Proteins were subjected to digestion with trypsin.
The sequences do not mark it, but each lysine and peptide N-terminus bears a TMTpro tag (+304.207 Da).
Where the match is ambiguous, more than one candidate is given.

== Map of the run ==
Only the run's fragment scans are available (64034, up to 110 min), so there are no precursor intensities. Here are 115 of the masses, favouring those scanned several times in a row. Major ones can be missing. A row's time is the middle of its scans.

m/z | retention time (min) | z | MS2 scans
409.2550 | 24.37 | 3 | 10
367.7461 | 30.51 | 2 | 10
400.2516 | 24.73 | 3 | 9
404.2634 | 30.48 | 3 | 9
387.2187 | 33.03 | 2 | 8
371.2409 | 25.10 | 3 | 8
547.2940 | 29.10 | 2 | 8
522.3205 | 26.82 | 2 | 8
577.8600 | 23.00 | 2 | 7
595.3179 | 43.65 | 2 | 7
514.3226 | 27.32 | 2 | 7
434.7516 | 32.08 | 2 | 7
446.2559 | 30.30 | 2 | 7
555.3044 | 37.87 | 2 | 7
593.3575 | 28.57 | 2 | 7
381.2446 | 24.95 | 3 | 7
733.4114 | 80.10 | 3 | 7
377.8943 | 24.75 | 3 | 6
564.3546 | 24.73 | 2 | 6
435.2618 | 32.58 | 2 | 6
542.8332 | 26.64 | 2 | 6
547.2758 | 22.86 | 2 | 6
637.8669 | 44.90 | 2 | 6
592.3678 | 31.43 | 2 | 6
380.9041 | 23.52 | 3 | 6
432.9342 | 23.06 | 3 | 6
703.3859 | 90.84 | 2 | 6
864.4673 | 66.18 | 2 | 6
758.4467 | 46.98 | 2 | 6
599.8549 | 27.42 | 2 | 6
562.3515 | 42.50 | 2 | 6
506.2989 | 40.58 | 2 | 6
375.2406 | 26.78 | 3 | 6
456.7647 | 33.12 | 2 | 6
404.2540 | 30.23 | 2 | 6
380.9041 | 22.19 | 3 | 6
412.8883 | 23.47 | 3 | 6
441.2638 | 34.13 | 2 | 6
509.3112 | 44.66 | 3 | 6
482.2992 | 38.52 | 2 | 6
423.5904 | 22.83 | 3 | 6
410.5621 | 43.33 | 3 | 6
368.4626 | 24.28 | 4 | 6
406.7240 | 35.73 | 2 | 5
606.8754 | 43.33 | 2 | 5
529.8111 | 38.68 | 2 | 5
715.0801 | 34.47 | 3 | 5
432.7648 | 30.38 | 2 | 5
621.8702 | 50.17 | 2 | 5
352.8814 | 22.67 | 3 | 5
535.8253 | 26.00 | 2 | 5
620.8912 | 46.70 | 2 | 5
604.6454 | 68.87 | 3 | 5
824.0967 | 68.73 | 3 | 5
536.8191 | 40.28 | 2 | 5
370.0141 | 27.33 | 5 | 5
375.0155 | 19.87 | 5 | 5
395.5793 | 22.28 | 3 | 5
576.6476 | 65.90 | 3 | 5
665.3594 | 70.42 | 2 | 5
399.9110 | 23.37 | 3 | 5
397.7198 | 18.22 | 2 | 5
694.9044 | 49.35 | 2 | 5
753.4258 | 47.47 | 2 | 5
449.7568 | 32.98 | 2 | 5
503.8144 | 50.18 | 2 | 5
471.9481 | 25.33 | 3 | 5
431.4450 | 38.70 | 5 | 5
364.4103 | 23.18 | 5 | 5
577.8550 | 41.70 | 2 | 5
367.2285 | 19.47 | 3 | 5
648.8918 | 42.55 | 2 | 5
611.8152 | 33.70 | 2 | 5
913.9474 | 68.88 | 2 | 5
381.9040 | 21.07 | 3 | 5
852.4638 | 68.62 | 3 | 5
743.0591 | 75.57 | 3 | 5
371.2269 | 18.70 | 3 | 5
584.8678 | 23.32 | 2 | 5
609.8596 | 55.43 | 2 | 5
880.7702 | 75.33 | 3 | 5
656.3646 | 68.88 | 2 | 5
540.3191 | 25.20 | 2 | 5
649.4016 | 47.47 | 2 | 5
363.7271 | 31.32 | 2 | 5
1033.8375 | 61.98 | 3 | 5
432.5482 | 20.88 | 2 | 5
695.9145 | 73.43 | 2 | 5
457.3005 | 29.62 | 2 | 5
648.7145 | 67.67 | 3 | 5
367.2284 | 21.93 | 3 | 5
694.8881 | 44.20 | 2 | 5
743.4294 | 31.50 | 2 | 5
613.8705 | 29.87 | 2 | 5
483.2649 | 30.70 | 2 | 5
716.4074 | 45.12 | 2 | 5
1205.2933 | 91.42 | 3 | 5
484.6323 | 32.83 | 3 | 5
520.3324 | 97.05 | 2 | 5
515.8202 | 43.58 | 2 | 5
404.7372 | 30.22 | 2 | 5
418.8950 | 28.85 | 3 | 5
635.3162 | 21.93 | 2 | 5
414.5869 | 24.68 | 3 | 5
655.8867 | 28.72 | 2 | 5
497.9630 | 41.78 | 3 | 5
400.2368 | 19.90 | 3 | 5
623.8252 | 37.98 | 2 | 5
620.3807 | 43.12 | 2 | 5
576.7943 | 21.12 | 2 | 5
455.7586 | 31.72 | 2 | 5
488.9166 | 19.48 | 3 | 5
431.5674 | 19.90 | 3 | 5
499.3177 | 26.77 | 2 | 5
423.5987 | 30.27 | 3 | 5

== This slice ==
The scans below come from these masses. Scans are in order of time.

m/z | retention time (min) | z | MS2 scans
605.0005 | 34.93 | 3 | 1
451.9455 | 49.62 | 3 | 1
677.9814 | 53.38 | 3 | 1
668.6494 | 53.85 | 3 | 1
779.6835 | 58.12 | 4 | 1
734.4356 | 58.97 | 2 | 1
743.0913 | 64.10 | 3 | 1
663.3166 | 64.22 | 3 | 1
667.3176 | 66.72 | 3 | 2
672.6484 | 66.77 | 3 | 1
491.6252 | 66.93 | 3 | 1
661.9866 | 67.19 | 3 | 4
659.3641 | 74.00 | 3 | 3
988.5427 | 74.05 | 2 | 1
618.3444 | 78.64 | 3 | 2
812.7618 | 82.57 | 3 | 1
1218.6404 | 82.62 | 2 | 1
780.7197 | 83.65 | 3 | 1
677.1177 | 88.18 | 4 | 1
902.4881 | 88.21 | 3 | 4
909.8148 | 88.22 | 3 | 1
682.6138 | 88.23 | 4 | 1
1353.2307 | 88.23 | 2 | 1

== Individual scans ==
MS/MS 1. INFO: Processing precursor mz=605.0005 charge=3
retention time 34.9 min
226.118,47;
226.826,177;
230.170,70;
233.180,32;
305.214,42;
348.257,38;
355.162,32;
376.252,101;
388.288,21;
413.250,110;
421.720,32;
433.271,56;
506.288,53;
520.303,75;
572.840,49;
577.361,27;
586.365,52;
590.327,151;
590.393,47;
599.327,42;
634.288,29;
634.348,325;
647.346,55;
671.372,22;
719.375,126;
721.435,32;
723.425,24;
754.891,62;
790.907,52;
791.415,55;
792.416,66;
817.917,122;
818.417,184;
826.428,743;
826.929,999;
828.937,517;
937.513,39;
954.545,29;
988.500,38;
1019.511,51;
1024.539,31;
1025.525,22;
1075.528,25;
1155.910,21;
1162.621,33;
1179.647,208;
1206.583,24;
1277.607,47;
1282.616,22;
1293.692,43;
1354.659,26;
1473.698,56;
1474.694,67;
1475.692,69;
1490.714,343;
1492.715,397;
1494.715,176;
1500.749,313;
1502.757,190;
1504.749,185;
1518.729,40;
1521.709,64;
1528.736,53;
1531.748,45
Hits:
1. AGSNPQESMKR: 99%
Interpreted peaks: 413.250 (y4^2+), 954.545 (y5 +E), 1179.647 (y7 +PQ), 590.327 (y7^2+), 1293.692 (y8 +N), 647.346 (y8^2+), 719.375 (y10^2+ +GS), 376.252 (b1 +A), 433.271 (b2 +G), 520.303 (b3 +S), 634.348 (b4 +N), 988.500 (b7 +PQE), 1075.528 (b8 +S), 1206.583 (b9 +M), 590.393 (y2-17), 721.435 (y3-17), 937.513 (y5-17), 1162.621 (y7-17), 348.257 (a1), 599.327 (parent-17^3+), 355.162 (PQE internal), 305.214 (cleaved tag)

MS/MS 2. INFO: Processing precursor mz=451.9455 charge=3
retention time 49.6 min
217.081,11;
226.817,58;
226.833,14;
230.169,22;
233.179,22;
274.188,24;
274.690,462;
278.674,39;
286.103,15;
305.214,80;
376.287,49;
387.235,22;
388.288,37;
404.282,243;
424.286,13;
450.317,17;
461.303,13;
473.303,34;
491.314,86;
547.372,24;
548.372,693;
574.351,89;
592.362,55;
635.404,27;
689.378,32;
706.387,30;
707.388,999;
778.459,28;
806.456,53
Hits:
1. VSTDVPK: 98%
Interpreted peaks: 548.372 (y2 +PK), 274.690 (y2^2+), 404.282 (b1 +V), 491.314 (b2 +S), 592.362 (b3 +T), 707.388 (b4 +D), 806.456 (b5 +V), 473.303 (b2-18), 574.351 (b3-18), 689.378 (b4-18), 376.287 (a1), 778.459 (a5), 217.081 (TD internal), 305.214 (cleaved tag)

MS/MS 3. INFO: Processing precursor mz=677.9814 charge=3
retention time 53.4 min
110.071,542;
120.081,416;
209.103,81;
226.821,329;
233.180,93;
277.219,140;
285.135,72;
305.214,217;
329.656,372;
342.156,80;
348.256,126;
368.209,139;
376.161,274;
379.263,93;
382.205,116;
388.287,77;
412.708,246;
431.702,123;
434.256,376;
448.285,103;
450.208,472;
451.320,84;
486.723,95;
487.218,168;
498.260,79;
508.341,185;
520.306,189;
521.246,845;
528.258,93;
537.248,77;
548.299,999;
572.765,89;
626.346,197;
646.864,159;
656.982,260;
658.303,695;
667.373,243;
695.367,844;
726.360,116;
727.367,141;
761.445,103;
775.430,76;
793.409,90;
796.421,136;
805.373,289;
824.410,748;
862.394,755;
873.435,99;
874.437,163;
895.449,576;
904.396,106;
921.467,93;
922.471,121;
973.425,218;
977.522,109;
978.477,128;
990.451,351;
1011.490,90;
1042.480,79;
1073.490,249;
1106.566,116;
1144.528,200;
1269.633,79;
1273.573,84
Hits:
1. ENFEAM[+15.9949]QGFHAGW[+31.9898]R: 85%
Interpreted peaks: 450.208 (y3 +GW[+31.9898]R), 521.246 (y4 +A), 658.303 (y5 +H), 329.656 (y5^2+), 805.373 (y6 +F), 862.394 (y7 +G), 431.702 (y7^2+), 990.451 (y8 +Q), 434.256 (b1 +E), 548.299 (b2 +N), 695.367 (b3 +F), 824.410 (b4 +E), 895.449 (b5 +A), 1042.480 (b6 +M[+15.9949]), 376.161 (y2-17), 973.425 (y8-17), 487.218 (y8-17^2+), 1073.490 (y9-64), 1144.528 (y10-64), 1273.573 (y11-64), 978.477 (b6-64), 520.306 (a2), 667.373 (a3), 209.103 (HA internal), 285.135 (FH internal), 342.156 (GFH internal), 110.071 (imm H), 120.081 (imm F), 305.214 (cleaved tag)

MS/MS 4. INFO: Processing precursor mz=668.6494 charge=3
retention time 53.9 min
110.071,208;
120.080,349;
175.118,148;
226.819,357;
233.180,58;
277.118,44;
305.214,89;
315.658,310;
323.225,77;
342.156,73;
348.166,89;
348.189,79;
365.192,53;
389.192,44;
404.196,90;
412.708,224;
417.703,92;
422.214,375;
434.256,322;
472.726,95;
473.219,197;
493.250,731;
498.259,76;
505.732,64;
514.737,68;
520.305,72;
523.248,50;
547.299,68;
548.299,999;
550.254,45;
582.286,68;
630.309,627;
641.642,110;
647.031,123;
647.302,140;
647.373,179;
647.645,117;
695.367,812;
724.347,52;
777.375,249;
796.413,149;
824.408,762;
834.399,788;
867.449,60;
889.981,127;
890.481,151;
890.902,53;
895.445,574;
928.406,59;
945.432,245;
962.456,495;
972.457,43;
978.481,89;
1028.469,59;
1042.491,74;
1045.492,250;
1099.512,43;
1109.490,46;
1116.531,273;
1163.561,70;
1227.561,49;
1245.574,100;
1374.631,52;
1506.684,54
Compared with scan 3, the neutral mass is about 28.00 Da lighter. Shared peaks include scan 3's b1, b2, b3, b4 and b5. Shifted by that mass, divided by the ion's charge: that scan's y3 to 422.214, y4 to 493.250, y5 to 630.309, y5^2+ to 315.658, y6 to 777.375.
Hits:
1. ENFEAM[+15.9949]QGFHAGW[+3.9949]R: 90%
Interpreted peaks: 175.118 (y1 +R), 365.192 (y2 +W[+3.9949]), 422.214 (y3 +G), 493.250 (y4 +A), 630.309 (y5 +H), 315.658 (y5^2+), 777.375 (y6 +F), 389.192 (y6^2+), 834.399 (y7 +G), 417.703 (y7^2+), 962.456 (y8 +Q), 1109.490 (y9 +M[+15.9949]), 434.256 (b1 +E), 548.299 (b2 +N), 695.367 (b3 +F), 824.408 (b4 +E), 895.445 (b5 +A), 1227.561 (b8 +M[+15.9949]QG), 1374.631 (b9 +F), 348.166 (y2-17), 945.432 (y8-17), 473.219 (y8-17^2+), 1045.492 (y9-64), 1116.531 (y10-64), 1245.574 (y11-64), 1506.684 (y13-64), 978.481 (b6-64), 1163.561 (b8-64), 520.305 (a2), 796.413 (a4), 867.449 (a5), 277.118 (FE internal), 342.156 (GFH internal), 110.071 (imm H), 120.080 (imm F), 305.214 (cleaved tag)

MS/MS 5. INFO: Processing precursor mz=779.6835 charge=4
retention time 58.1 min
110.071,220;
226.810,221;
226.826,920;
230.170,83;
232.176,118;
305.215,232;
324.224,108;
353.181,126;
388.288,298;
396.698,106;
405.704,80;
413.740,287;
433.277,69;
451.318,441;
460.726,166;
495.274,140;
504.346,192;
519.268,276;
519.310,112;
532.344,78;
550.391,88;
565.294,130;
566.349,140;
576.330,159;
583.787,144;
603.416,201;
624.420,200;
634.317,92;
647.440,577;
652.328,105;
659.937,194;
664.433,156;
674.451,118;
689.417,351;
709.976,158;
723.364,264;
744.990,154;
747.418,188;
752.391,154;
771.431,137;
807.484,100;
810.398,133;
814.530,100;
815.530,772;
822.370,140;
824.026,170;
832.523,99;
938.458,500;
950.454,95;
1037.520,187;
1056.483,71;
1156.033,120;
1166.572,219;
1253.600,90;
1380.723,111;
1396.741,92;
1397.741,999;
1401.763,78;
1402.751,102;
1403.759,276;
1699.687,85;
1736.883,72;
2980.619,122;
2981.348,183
Hits:
1. MESASQVESSEGTAVAKPAPVK: 99%
Interpreted peaks: 451.318 (y1 +K), 550.391 (y2 +V), 647.440 (y3 +P), 324.224 (y3^2+), 815.530 (y5 +PA), 624.420 (y6^2+ +K), 659.937 (y7^2+ +A), 744.990 (y9^2+ +AV), 824.026 (y11^2+ +GT), 565.294 (b2 +ME), 652.328 (b3 +S), 723.364 (b4 +A), 810.398 (b5 +S), 938.458 (b6 +Q), 1037.520 (b7 +V), 1166.572 (b8 +E), 1253.600 (b9 +S), 634.317 (b3-18), 603.416 (VAK internal), 674.451 (AVAK internal), 305.215 (cleaved tag)

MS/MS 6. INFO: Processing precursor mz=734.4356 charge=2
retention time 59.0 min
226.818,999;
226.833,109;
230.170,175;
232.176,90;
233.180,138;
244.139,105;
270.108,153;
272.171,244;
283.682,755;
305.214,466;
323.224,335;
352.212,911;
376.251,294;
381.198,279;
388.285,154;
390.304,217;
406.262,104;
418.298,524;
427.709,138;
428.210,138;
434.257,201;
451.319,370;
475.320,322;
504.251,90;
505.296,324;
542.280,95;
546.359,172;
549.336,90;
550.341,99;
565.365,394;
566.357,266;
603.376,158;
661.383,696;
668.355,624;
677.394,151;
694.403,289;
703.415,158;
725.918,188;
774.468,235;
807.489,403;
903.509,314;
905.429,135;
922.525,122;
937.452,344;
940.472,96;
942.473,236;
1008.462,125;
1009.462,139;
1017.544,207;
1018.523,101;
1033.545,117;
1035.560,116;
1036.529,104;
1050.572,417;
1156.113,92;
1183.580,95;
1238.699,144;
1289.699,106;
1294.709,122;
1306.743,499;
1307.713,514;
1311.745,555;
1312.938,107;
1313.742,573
Hits:
1. IQDLENK: 99%
Interpreted peaks: 451.319 (y1 +K), 565.365 (y2 +N), 694.403 (y3 +E), 807.489 (y4 +L), 922.525 (y5 +D), 1050.572 (y6 +Q), 418.298 (b1 +I), 546.359 (b2 +Q), 661.383 (b3 +D), 774.468 (b4 +L), 903.509 (b5 +E), 1017.544 (b6 +N), 1033.545 (y6-17), 390.304 (a1), 725.918 (parent-17^2+), 305.214 (cleaved tag)

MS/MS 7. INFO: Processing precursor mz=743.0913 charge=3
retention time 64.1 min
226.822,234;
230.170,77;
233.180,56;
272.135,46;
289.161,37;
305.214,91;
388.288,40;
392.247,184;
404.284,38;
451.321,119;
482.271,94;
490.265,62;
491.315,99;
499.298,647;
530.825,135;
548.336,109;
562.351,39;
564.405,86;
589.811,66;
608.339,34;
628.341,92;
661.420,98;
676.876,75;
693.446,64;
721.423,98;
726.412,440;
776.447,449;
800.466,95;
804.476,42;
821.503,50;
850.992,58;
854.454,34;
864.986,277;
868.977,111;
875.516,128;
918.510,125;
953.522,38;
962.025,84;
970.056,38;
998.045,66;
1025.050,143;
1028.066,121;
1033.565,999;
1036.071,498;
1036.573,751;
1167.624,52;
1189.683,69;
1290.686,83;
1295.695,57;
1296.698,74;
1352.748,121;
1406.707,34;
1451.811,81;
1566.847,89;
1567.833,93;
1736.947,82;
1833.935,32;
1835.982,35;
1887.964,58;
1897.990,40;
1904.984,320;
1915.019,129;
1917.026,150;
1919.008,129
Hits:
1. SVGLDVYEKEPLNR: 99%
Interpreted peaks: 289.161 (y2 +NR), 499.298 (y4 +PL), 628.341 (y5 +E), 530.825 (y6^2+ +K), 1189.683 (y7 +E), 1352.748 (y8 +Y), 676.876 (y8^2+), 1451.811 (y9 +V), 726.412 (y9^2+), 1566.847 (y10 +D), 1736.947 (y12 +GL), 868.977 (y12^2+), 918.510 (y13^2+ +V), 392.247 (b1 +S), 491.315 (b2 +V), 548.336 (b3 +G), 661.420 (b4 +L), 776.447 (b5 +D), 875.516 (b6 +V), 1167.624 (b8 +YE), 800.466 (b9^2+ +K), 864.986 (b10^2+ +E), 970.056 (b12^2+ +PL), 272.135 (y2-17), 482.271 (y4-17), 562.351 (EK internal), 854.454 (YEKE internal), 305.214 (cleaved tag)

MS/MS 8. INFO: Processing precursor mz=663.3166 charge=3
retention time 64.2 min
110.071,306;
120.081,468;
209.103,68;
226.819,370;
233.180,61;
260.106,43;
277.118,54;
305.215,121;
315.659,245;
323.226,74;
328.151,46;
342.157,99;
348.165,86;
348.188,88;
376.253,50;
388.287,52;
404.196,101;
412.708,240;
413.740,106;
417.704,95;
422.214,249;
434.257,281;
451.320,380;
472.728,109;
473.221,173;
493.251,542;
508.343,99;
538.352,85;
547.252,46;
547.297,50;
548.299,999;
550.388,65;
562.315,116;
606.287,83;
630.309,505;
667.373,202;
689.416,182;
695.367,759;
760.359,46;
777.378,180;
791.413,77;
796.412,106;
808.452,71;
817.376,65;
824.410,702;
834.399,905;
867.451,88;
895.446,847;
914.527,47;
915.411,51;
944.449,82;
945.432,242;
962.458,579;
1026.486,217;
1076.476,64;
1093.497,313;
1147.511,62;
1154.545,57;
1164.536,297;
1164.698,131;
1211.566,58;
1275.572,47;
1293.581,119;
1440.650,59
Against scan 4, the neutral mass is about 16.00 Da lighter. Shared peaks include that scan's y3, y4, y5, y5^2+, y6, y7, y7^2+ and y8. Moved by the same mass: scan 4's b8 to 1211.566, y9 to 1093.497.
Hits:
1. ENFEAMQGFHAGW[+3.9949]R: 85%
Interpreted peaks: 422.214 (y3 +GW[+3.9949]R), 493.251 (y4 +A), 630.309 (y5 +H), 315.659 (y5^2+), 777.378 (y6 +F), 834.399 (y7 +G), 417.704 (y7^2+), 962.458 (y8 +Q), 1093.497 (y9 +M), 547.252 (y9^2+), 1164.536 (y10 +A), 1293.581 (y11 +E), 1440.650 (y12 +F), 434.257 (b1 +E), 548.299 (b2 +N), 695.367 (b3 +F), 824.410 (b4 +E), 895.446 (b5 +A), 1026.486 (b6 +M), 1154.545 (b7 +Q), 1211.566 (b8 +G), 348.165 (y2-17), 817.376 (y7-17), 945.432 (y8-17), 473.221 (y8-17^2+), 1076.476 (y9-17), 1147.511 (y10-17), 1275.572 (y11-18), 667.373 (a3), 796.412 (a4), 867.451 (a5), 209.103 (HA internal), 260.106 (MQ internal), 277.118 (FE internal), 342.157 (GFH internal), 110.071 (imm H), 120.081 (imm F), 305.215 (cleaved tag)

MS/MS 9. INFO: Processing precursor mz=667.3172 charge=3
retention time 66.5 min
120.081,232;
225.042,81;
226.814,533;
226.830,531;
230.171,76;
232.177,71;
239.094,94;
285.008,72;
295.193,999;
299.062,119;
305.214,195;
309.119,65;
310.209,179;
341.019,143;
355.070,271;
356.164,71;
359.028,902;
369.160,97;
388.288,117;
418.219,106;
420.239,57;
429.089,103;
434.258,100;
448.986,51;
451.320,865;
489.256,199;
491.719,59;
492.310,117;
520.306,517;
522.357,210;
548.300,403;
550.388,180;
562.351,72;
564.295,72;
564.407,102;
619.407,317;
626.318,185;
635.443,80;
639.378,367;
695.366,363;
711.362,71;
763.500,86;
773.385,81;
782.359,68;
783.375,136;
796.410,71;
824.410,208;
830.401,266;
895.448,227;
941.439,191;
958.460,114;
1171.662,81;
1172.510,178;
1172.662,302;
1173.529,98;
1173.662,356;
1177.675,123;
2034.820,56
Against scan 4, the neutral mass is about 4.00 Da lighter. Recurring here: that scan's b1, b2, b3, b4 and b5. Moved by the same mass: scan 4's y3 to 418.219, y4 to 489.256, y5 to 626.318, y6 to 773.385, y7 to 830.401.
Hits:
1. ENFEAM[+15.9949]QGFHAGWR: 99%
Interpreted peaks: 418.219 (y3 +GWR), 489.256 (y4 +A), 626.318 (y5 +H), 773.385 (y6 +F), 830.401 (y7 +G), 958.460 (y8 +Q), 434.258 (b1 +E), 548.300 (b2 +N), 695.366 (b3 +F), 824.410 (b4 +E), 895.448 (b5 +A), 941.439 (y8-17), 520.306 (a2), 796.410 (a4), 120.081 (imm F), 305.214 (cleaved tag)

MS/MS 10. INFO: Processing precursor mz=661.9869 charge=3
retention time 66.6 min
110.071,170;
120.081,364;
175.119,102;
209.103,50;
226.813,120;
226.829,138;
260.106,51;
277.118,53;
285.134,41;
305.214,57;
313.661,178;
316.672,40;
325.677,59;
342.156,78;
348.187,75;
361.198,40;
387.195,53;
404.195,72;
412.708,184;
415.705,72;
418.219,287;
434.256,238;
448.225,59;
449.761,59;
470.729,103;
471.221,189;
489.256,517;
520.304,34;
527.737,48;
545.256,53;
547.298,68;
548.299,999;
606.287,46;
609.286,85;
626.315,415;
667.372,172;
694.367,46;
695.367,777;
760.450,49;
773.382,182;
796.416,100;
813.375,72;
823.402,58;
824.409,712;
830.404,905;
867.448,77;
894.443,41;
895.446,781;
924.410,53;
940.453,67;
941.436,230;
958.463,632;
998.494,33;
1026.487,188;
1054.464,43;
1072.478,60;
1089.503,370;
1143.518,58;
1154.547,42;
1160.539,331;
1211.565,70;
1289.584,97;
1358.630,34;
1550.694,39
Against scan 8, the neutral mass is about 3.99 Da lighter. The peaks in common include scan 8's b1, b2, b3, b4, b5, b6, b7 and b8. Shifted by that mass, divided by the ion's charge: scan 8's y3 to 418.219, y4 to 489.256, y5 to 626.315, y5^2+ to 313.661, y6 to 773.382.
Hits:
1. ENFEAMQGFHAGWR: 99%
Interpreted peaks: 175.119 (y1 +R), 361.198 (y2 +W), 418.219 (y3 +G), 489.256 (y4 +A), 626.315 (y5 +H), 313.661 (y5^2+), 773.382 (y6 +F), 387.195 (y6^2+), 830.404 (y7 +G), 415.705 (y7^2+), 958.463 (y8 +Q), 1089.503 (y9 +M), 545.256 (y9^2+), 1160.539 (y10 +A), 1289.584 (y11 +E), 1550.694 (y13 +NF), 434.256 (b1 +E), 548.299 (b2 +N), 695.367 (b3 +F), 824.409 (b4 +E), 895.446 (b5 +A), 1026.487 (b6 +M), 1154.547 (b7 +Q), 1211.565 (b8 +G), 1358.630 (b9 +F), 609.286 (y5-17), 813.375 (y7-17), 941.436 (y8-17), 471.221 (y8-17^2+), 1072.478 (y9-17), 1143.518 (y10-17), 520.304 (a2), 667.372 (a3), 796.416 (a4), 867.448 (a5), 998.494 (a6), 209.103 (HA internal), 260.106 (MQ internal), 277.118 (FE internal), 285.134 (FH internal), 342.156 (GFH internal), 110.071 (imm H), 120.081 (imm F), 305.214 (cleaved tag)

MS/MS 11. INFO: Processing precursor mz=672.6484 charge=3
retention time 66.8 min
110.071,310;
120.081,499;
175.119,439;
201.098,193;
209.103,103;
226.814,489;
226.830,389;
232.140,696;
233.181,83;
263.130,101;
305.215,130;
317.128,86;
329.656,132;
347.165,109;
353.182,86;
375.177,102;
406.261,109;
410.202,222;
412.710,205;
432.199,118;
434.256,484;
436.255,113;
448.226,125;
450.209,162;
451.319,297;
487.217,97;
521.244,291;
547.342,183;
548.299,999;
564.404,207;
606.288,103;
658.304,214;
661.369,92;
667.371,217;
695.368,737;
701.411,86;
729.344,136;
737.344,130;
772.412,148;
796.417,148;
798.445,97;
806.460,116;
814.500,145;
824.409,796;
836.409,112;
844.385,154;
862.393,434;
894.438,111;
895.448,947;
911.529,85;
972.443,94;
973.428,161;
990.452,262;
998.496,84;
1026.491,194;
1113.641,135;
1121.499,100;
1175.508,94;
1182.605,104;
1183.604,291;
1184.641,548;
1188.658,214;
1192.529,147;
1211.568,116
Against scan 3, the neutral mass is about 16.00 Da lighter. Shared peaks include scan 3's b4, b5, y3, y4, y5, y5^2+, y7 and y8. Shifted by that mass: that scan's b6 to 1026.491.
Hits:
1. ENFEAMQGFHAGW[+31.9898]R: 90%
Interpreted peaks: 175.119 (y1 +R), 450.209 (y3 +GW[+31.9898]), 521.244 (y4 +A), 658.304 (y5 +H), 329.656 (y5^2+), 862.393 (y7 +GF), 990.452 (y8 +Q), 1121.499 (y9 +M), 1192.529 (y10 +A), 434.256 (b1 +E), 548.299 (b2 +N), 695.368 (b3 +F), 824.409 (b4 +E), 895.448 (b5 +A), 1026.491 (b6 +M), 1211.568 (b8 +QG), 375.177 (y2-18), 432.199 (y3-18), 973.428 (y8-17), 487.217 (y8-17^2+), 1175.508 (y10-17), 406.261 (a1), 667.371 (a3), 796.417 (a4), 998.496 (a6), 209.103 (HA internal), 317.128 (MQG internal), 110.071 (imm H), 120.081 (imm F), 305.215 (cleaved tag)

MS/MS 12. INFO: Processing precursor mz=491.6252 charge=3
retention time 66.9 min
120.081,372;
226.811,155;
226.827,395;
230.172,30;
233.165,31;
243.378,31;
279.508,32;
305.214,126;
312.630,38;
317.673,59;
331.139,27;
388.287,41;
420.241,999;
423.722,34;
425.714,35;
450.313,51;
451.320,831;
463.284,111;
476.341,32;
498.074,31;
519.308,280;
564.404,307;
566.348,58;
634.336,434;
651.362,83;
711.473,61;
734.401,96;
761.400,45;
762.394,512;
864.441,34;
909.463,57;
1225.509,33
Hits:
1. DVDQFIK: 99%
Interpreted peaks: 451.320 (y1 +K), 564.404 (y2 +I), 711.473 (y3 +F), 420.241 (b1 +D), 519.308 (b2 +V), 634.336 (b3 +D), 762.394 (b4 +Q), 909.463 (b5 +F), 734.401 (a4), 120.081 (imm F), 305.214 (cleaved tag)

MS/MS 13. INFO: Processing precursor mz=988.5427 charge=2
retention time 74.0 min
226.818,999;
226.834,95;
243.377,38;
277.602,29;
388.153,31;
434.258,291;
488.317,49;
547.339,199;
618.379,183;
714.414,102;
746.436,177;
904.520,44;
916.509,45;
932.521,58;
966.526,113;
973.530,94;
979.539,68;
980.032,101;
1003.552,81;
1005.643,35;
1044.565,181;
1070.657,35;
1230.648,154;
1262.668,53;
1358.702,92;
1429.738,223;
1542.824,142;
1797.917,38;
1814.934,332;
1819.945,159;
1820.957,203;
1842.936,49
Hits:
1. EIAQWAGTTPETVIR: 99%
Interpreted peaks: 488.317 (y4), 714.414 (y6 +PE), 916.509 (y8 +TT), 973.530 (y9 +G), 1044.565 (y10 +A), 1230.648 (y11 +W), 1358.702 (y12 +Q), 1429.738 (y13 +A), 1542.824 (y14 +I), 434.258 (b1 +E), 547.339 (b2 +I), 618.379 (b3 +A), 746.436 (b4 +Q), 932.521 (b5 +W), 1003.552 (b6 +A), 1262.668 (b9 +GTT), 904.520 (a5), 979.539 (parent-18^2+), 980.032 (parent-17^2+)

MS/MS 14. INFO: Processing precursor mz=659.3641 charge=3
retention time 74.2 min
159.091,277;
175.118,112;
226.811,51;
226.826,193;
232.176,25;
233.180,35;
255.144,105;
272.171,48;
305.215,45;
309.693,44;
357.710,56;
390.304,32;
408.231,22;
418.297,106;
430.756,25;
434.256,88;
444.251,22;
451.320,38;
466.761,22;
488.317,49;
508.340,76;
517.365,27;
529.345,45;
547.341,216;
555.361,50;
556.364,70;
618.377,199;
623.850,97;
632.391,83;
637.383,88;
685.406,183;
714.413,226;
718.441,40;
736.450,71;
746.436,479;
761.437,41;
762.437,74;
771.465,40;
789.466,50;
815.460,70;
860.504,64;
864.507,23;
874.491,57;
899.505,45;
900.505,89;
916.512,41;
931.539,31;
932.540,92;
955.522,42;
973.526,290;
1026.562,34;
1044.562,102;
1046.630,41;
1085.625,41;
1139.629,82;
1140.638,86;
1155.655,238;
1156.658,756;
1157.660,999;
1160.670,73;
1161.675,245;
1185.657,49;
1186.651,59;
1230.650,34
The same neutral mass as scan 13, in a different charge state and at about the same time. Recurring here: that scan's b3, b4, y4, y6, y8, y9, y10 and y11.
Hits:
1. EIAQWAGTTPETVIR: 99%
Interpreted peaks: 175.118 (y1 +R), 488.317 (y4 +TVI), 714.413 (y6 +PE), 357.710 (y6^2+), 815.460 (y7 +T), 408.231 (y7^2+), 916.512 (y8 +T), 973.526 (y9 +G), 1044.562 (y10 +A), 1230.650 (y11 +W), 434.256 (b1 +E), 547.341 (b2 +I), 618.377 (b3 +A), 746.436 (b4 +Q), 955.522 (y9-18), 1026.562 (y10-18), 718.441 (a4), 159.091 (imm W), 305.215 (cleaved tag)
Probable second peptide in the scan: IVDEIGLPR, charge 2, m/z 658.40; its peaks: 272.171 (y2), 517.365 (b2), 555.361 (y5), 632.391 (b3), 761.437 (b4), 931.539 (b6)

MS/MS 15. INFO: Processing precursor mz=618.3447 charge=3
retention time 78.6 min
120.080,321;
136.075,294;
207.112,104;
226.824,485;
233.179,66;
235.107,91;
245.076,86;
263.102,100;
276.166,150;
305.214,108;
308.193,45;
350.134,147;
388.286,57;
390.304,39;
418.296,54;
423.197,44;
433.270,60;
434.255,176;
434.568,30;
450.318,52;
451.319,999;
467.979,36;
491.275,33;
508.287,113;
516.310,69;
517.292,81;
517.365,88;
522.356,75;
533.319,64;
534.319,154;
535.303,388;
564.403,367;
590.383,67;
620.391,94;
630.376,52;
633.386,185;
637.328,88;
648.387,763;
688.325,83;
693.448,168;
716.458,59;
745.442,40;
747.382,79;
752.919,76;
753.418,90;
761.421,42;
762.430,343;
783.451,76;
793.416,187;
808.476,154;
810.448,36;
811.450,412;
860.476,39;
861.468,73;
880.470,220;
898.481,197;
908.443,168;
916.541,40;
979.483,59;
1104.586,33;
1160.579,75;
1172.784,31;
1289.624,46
Hits:
1. ETLYSFDQ[+0.9840]LK: 99%
Interpreted peaks: 451.319 (y1 +K), 564.403 (y2 +L), 693.448 (y3 +Q[+0.9840]), 808.476 (y4 +D), 434.255 (b1 +E), 535.303 (b2 +T), 648.387 (b3 +L), 811.450 (b4 +Y), 898.481 (b5 +S), 1160.579 (b7 +FD), 1289.624 (b8 +Q[+0.9840]), 517.292 (b2-18), 630.376 (b3-18), 880.470 (b5-18), 620.391 (a3), 783.451 (a4), 207.112 (SF-28 internal), 235.107 (SF internal), 245.076 (DQ[+0.9840] internal), 263.102 (FD internal), 350.134 (SFD internal), 120.080 (imm F), 136.075 (imm Y), 305.214 (cleaved tag)

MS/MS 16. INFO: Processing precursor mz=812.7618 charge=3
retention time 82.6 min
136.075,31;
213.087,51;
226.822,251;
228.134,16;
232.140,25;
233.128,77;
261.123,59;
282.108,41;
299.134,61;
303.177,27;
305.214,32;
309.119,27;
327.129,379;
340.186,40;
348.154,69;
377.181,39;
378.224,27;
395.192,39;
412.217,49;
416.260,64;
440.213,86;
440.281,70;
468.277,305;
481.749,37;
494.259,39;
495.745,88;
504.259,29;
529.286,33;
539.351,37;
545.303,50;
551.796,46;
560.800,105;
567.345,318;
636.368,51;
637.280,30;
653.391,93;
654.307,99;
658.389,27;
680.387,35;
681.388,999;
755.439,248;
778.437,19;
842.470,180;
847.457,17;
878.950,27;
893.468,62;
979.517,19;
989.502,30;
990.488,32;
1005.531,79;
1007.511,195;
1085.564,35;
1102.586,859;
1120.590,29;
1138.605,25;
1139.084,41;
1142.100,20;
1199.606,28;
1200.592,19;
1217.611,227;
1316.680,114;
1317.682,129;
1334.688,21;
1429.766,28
Hits:
1. YVNPN[+0.9840]NIVDPYSPLELAGR: 95%
Interpreted peaks: 232.140 (y2 +GR), 303.177 (y3 +A), 416.260 (y4 +L), 545.303 (y5 +E), 658.389 (y6 +L), 755.439 (y7 +P), 378.224 (y7^2+), 842.470 (y8 +S), 1005.531 (y9 +Y), 1102.586 (y10 +P), 551.796 (y10^2+), 1217.611 (y11 +D), 1316.680 (y12 +V), 1429.766 (y13 +I), 468.277 (b1 +Y), 567.345 (b2 +V), 681.388 (b3 +N), 778.437 (b4 +P), 893.468 (b5 +N[+0.9840]), 1007.511 (b6 +N), 1120.590 (b7 +I), 1334.688 (b9 +VD), 1085.564 (y10-17), 1199.606 (y11-18), 1200.592 (y11-17), 989.502 (b6-18), 990.488 (b6-17), 440.281 (a1), 539.351 (a2), 653.391 (a3), 979.517 (a6), 213.087 (PN[+0.9840] internal), 228.134 (NI internal), 233.128 (PY-28 internal), 261.123 (PY internal), 327.129 (NPN[+0.9840] internal), 340.186 (PLE internal), 348.154 (PYS internal), 440.213 (PN[+0.9840]NI internal), 654.307 (PN[+0.9840]NIVD internal), 136.075 (imm Y), 305.214 (cleaved tag), 1317.682 (y12 13C)

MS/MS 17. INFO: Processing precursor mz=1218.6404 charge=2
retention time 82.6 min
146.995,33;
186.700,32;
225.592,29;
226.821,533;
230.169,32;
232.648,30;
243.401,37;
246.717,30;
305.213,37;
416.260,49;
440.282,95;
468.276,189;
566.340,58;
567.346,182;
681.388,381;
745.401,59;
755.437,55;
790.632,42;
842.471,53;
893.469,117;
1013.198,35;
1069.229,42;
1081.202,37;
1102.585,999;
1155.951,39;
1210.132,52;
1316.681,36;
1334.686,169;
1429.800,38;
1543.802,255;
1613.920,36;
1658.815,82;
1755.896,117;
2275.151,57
Same neutral mass as scan 16, in a different charge state and at about the same time. The peaks in common include that scan's b3, b5, b9, y4, y7, y8, y10 and y12.
Hits:
1. YVNPN[+0.9840]NIVDPYSPLELAGR: 99%
Interpreted peaks: 416.260 (y4), 755.437 (y7 +PLE), 842.471 (y8 +S), 1102.585 (y10 +PY), 1316.681 (y12 +VD), 1543.802 (y14 +NI), 1658.815 (y15 +N[+0.9840]), 1755.896 (y16 +P), 468.276 (b1 +Y), 567.346 (b2 +V), 681.388 (b3 +N), 893.469 (b5 +PN[+0.9840]), 1334.686 (b9), 440.282 (a1), 1210.132 (parent-17^2+), 305.213 (cleaved tag)

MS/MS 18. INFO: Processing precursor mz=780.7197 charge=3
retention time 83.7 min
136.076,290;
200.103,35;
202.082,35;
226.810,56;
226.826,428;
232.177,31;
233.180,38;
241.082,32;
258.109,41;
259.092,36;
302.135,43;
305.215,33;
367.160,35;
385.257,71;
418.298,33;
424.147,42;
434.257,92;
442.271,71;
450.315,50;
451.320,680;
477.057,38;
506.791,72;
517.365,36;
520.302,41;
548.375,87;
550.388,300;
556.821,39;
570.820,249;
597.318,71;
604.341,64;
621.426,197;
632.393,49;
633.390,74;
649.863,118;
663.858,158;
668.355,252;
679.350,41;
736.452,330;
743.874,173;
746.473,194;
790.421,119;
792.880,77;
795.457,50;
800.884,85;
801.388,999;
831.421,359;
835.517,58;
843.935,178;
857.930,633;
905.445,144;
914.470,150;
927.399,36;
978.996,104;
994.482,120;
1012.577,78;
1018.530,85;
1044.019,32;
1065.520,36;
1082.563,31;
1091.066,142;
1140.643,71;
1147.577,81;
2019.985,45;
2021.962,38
Hits:
1. EYAYYAQEIDWTNLTR: 99%
Interpreted peaks: 604.341 (y5), 790.421 (y6 +W), 905.445 (y7 +D), 1018.530 (y8 +I), 1147.577 (y9 +E), 434.257 (b1 +E), 597.318 (b2 +Y), 668.355 (b3 +A), 831.421 (b4 +Y), 994.482 (b5 +Y), 1065.520 (b6 +A), 136.076 (imm Y), 305.215 (cleaved tag)

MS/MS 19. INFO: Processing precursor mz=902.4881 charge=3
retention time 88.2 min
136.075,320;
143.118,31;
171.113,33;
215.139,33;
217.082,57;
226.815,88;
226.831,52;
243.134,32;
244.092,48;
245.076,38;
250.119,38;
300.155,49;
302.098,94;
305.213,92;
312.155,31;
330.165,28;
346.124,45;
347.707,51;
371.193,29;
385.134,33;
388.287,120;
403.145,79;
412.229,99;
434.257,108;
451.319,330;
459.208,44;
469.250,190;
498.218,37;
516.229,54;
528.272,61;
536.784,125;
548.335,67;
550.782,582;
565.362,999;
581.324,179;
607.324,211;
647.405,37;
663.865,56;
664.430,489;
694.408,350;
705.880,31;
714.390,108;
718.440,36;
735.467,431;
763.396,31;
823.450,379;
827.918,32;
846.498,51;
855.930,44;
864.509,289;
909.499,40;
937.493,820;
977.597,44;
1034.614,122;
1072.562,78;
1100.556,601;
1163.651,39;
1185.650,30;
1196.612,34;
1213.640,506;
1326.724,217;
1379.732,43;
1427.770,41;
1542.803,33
Hits:
1. EFLENYLLTDEGLEAVNK: 99%
Interpreted peaks: 451.319 (y1 +K), 565.362 (y2 +N), 664.430 (y3 +V), 735.467 (y4 +A), 864.509 (y5 +E), 977.597 (y6 +L), 1034.614 (y7 +G), 1163.651 (y8 +E), 1379.732 (y10 +TD), 434.257 (b1 +E), 581.324 (b2 +F), 694.408 (b3 +L), 823.450 (b4 +E), 937.493 (b5 +N), 1100.556 (b6 +Y), 1213.640 (b7 +L), 1326.724 (b8 +L), 1427.770 (b9 +T), 1542.803 (b10 +D), 548.335 (y2-17), 647.405 (y3-17), 718.440 (y4-17), 846.498 (y5-18), 1196.612 (b7-17), 909.499 (a5), 1072.562 (a6), 1185.650 (a7), 143.118 (GL-28 internal), 171.113 (GL internal), 215.139 (LT internal), 217.082 (TD internal), 243.134 (LE internal), 244.092 (EN internal), 245.076 (DE internal), 300.155 (EGL internal), 302.098 (DEG internal), 312.155 (LTD-18 internal), 330.165 (LTD internal), 346.124 (TDE internal), 371.193 (GLEA internal), 403.145 (TDEG internal), 459.208 (LTDE internal), 136.075 (imm Y), 305.213 (cleaved tag)

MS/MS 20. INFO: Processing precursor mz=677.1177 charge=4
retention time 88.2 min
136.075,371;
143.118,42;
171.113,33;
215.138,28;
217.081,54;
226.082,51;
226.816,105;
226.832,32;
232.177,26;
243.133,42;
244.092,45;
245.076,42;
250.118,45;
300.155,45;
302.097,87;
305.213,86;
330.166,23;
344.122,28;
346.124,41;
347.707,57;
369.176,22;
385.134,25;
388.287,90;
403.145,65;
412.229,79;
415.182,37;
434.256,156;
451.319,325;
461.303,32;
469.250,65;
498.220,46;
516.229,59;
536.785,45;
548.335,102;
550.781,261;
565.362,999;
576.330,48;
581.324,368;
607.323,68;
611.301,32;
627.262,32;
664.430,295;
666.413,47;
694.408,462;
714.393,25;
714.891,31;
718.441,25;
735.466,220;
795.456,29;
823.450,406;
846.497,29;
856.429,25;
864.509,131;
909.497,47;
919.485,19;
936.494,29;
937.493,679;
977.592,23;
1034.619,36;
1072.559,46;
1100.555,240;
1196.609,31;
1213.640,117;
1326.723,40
The same neutral mass as scan 19, in a different charge state and at about the same time. Shared peaks include scan 19's b8, y1, y2, y3, y4, y5, y6 and y7.
Hits:
1. EFLENYLLTDEGLEAVNK: 99%
Interpreted peaks: 451.319 (y1 +K), 565.362 (y2 +N), 664.430 (y3 +V), 735.466 (y4 +A), 864.509 (y5 +E), 977.592 (y6 +L), 1034.619 (y7 +G), 434.256 (b1 +E), 581.324 (b2 +F), 694.408 (b3 +L), 823.450 (b4 +E), 937.493 (b5 +N), 1100.555 (b6 +Y), 1213.640 (b7 +L), 1326.723 (b8 +L), 548.335 (y2-17), 718.441 (y4-17), 846.497 (y5-18), 919.485 (b5-18), 1196.609 (b7-17), 666.413 (a3), 795.456 (a4), 909.497 (a5), 1072.559 (a6), 143.118 (GL-28 internal), 171.113 (GL internal), 215.138 (LT internal), 217.081 (TD internal), 226.082 (EN-18 internal), 243.133 (LE internal), 244.092 (EN internal), 245.076 (DE internal), 300.155 (EGL internal), 302.097 (DEG internal), 330.166 (LTD internal), 346.124 (TDE internal), 403.145 (TDEG internal), 415.182 (DEGL internal), 136.075 (imm Y), 305.213 (cleaved tag)

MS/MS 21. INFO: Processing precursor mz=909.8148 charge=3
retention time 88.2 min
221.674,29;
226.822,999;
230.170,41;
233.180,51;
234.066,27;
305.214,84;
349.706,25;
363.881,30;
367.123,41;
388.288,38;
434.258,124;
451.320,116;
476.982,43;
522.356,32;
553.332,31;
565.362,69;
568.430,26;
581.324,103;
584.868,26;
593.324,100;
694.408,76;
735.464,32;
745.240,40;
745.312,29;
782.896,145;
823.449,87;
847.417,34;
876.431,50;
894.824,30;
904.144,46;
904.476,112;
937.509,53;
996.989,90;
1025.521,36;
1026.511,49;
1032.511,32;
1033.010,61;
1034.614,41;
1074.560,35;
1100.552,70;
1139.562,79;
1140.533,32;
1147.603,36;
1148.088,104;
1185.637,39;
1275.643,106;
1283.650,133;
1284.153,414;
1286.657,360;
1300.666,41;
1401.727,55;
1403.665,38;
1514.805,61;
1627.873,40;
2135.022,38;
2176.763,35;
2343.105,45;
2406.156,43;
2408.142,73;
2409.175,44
Compared with scan 19, this peptide measures about 21.98 Da heavier. Shared peaks include that scan's b2, b3, b4, b6, y1, y2, y4 and y7. Shifted by that mass: that scan's y8 to 1185.637, y10 to 1401.727.
Hits:
1. EFLENYLLTDEGLEAVNK and a sodium ion in place of a proton (+21.982 Da), position not fixed by the fragments: 90%
Interpreted peaks: 451.320 (y1 +K), 565.362 (y2 +N), 735.464 (y4 +AV), 1034.614 (y7 +GLE), 1185.637 (y8 +E[+21.9819]), 593.324 (y8^2+), 1300.666 (y9 +D), 1401.727 (y10 +T), 1514.805 (y11 +L), 1627.873 (y12 +L), 1147.603 (y17^2+), 434.258 (b1 +E), 581.324 (b2 +F), 694.408 (b3 +L), 823.449 (b4 +E), 1100.552 (b6 +NY), 1283.650 (y9-17), 553.332 (a2), 904.144 (parent-17^3+), 305.214 (cleaved tag), 904.476 (parent-17^3+ 13C)

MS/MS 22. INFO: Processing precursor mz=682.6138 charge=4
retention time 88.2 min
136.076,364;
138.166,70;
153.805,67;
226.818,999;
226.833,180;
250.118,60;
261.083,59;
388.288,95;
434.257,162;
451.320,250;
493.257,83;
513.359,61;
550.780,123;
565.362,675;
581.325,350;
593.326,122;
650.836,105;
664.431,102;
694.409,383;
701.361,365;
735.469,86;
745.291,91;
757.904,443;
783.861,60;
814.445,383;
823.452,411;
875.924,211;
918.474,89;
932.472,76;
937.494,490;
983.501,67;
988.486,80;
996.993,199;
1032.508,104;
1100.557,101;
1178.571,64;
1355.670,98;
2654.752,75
The same neutral mass as scan 21, in a different charge state and at about the same time. Recurring here: that scan's b2, b3, b4, b6, y1, y2, y4 and y8^2+.
Hits:
1. EFLENYLLTDEGLEAVNK with a sodium ion in place of a proton (+21.982 Da); the site is not settled: 90%
Interpreted peaks: 451.320 (y1 +K), 565.362 (y2 +N), 664.431 (y3 +V), 735.469 (y4 +A), 593.326 (y8^2+), 650.836 (y9^2+ +D), 701.361 (y10^2+ +T), 757.904 (y11^2+ +L), 814.445 (y12^2+ +L), 434.257 (b1 +E), 581.325 (b2 +F), 694.409 (b3 +L), 823.452 (b4 +E), 937.494 (b5 +N), 1100.557 (b6 +Y), 136.076 (imm Y)

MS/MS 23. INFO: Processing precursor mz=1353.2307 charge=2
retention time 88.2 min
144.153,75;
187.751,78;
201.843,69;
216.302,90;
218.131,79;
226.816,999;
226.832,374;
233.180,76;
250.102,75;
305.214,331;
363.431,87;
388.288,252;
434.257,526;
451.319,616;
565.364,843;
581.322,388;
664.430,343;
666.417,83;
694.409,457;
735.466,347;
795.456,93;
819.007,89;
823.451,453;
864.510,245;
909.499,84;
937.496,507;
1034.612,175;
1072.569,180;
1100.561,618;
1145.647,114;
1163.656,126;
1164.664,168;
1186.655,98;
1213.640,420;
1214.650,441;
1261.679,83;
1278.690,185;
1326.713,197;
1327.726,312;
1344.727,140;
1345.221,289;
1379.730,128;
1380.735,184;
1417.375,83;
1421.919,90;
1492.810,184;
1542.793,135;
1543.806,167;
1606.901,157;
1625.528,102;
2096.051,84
Same neutral mass as scan 19, in a different charge state and at about the same time. The peaks in common include scan 19's y1, y2, y3, y4, y5, y7, y8 and y10.
Hits:
1. EFLENYLLTDEGLEAVNK: 99%
Interpreted peaks: 451.319 (y1 +K), 565.364 (y2 +N), 664.430 (y3 +V), 735.466 (y4 +A), 864.510 (y5 +E), 1034.612 (y7 +GL), 1163.656 (y8 +E), 1278.690 (y9 +D), 1379.730 (y10 +T), 1492.810 (y11 +L), 434.257 (b1 +E), 581.322 (b2 +F), 694.409 (b3 +L), 823.451 (b4 +E), 937.496 (b5 +N), 1100.561 (b6 +Y), 1213.640 (b7 +L), 1326.713 (b8 +L), 1542.793 (b10 +TD), 1145.647 (y8-18), 666.417 (a3), 795.456 (a4), 909.499 (a5), 305.214 (cleaved tag), 1164.664 (y8 13C), 1214.650 (b7 13C), 1327.726 (b8 13C), 1380.735 (y10 13C), 1543.806 (b10 13C)

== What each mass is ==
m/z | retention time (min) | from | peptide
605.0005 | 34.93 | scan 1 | AGSNPQESMKR
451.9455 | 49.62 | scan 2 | VSTDVPK
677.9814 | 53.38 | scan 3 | ENFEAM[+15.9949]QGFHAGW[+31.9898]R
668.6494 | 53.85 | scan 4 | ENFEAM[+15.9949]QGFHAGW[+3.9949]R
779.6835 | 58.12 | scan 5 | MESASQVESSEGTAVAKPAPVK
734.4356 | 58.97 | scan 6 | IQDLENK
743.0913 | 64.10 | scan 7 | SVGLDVYEKEPLNR
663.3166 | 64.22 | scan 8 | ENFEAMQGFHAGW[+3.9949]R
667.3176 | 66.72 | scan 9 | ENFEAM[+15.9949]QGFHAGWR
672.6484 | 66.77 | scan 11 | ENFEAMQGFHAGW[+31.9898]R
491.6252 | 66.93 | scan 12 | DVDQFIK
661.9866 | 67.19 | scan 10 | ENFEAMQGFHAGWR
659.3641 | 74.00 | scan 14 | EIAQWAGTTPETVIR
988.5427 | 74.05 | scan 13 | EIAQWAGTTPETVIR
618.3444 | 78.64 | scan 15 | ETLYSFDQ[+0.9840]LK
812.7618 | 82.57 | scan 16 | YVNPN[+0.9840]NIVDPYSPLELAGR
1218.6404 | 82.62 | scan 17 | YVNPN[+0.9840]NIVDPYSPLELAGR
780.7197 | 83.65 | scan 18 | EYAYYAQEIDWTNLTR
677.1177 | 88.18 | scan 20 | EFLENYLLTDEGLEAVNK
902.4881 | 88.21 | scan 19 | EFLENYLLTDEGLEAVNK
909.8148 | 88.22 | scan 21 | EFLENYLLTDEGLEAVNK with a sodium ion in place of a proton (+21.982 Da) (unlocalised)
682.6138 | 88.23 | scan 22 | EFLENYLLTDEGLEAVNK and a sodium ion in place of a proton (+21.982 Da), position not fixed by the fragments
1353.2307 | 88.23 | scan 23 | EFLENYLLTDEGLEAVNK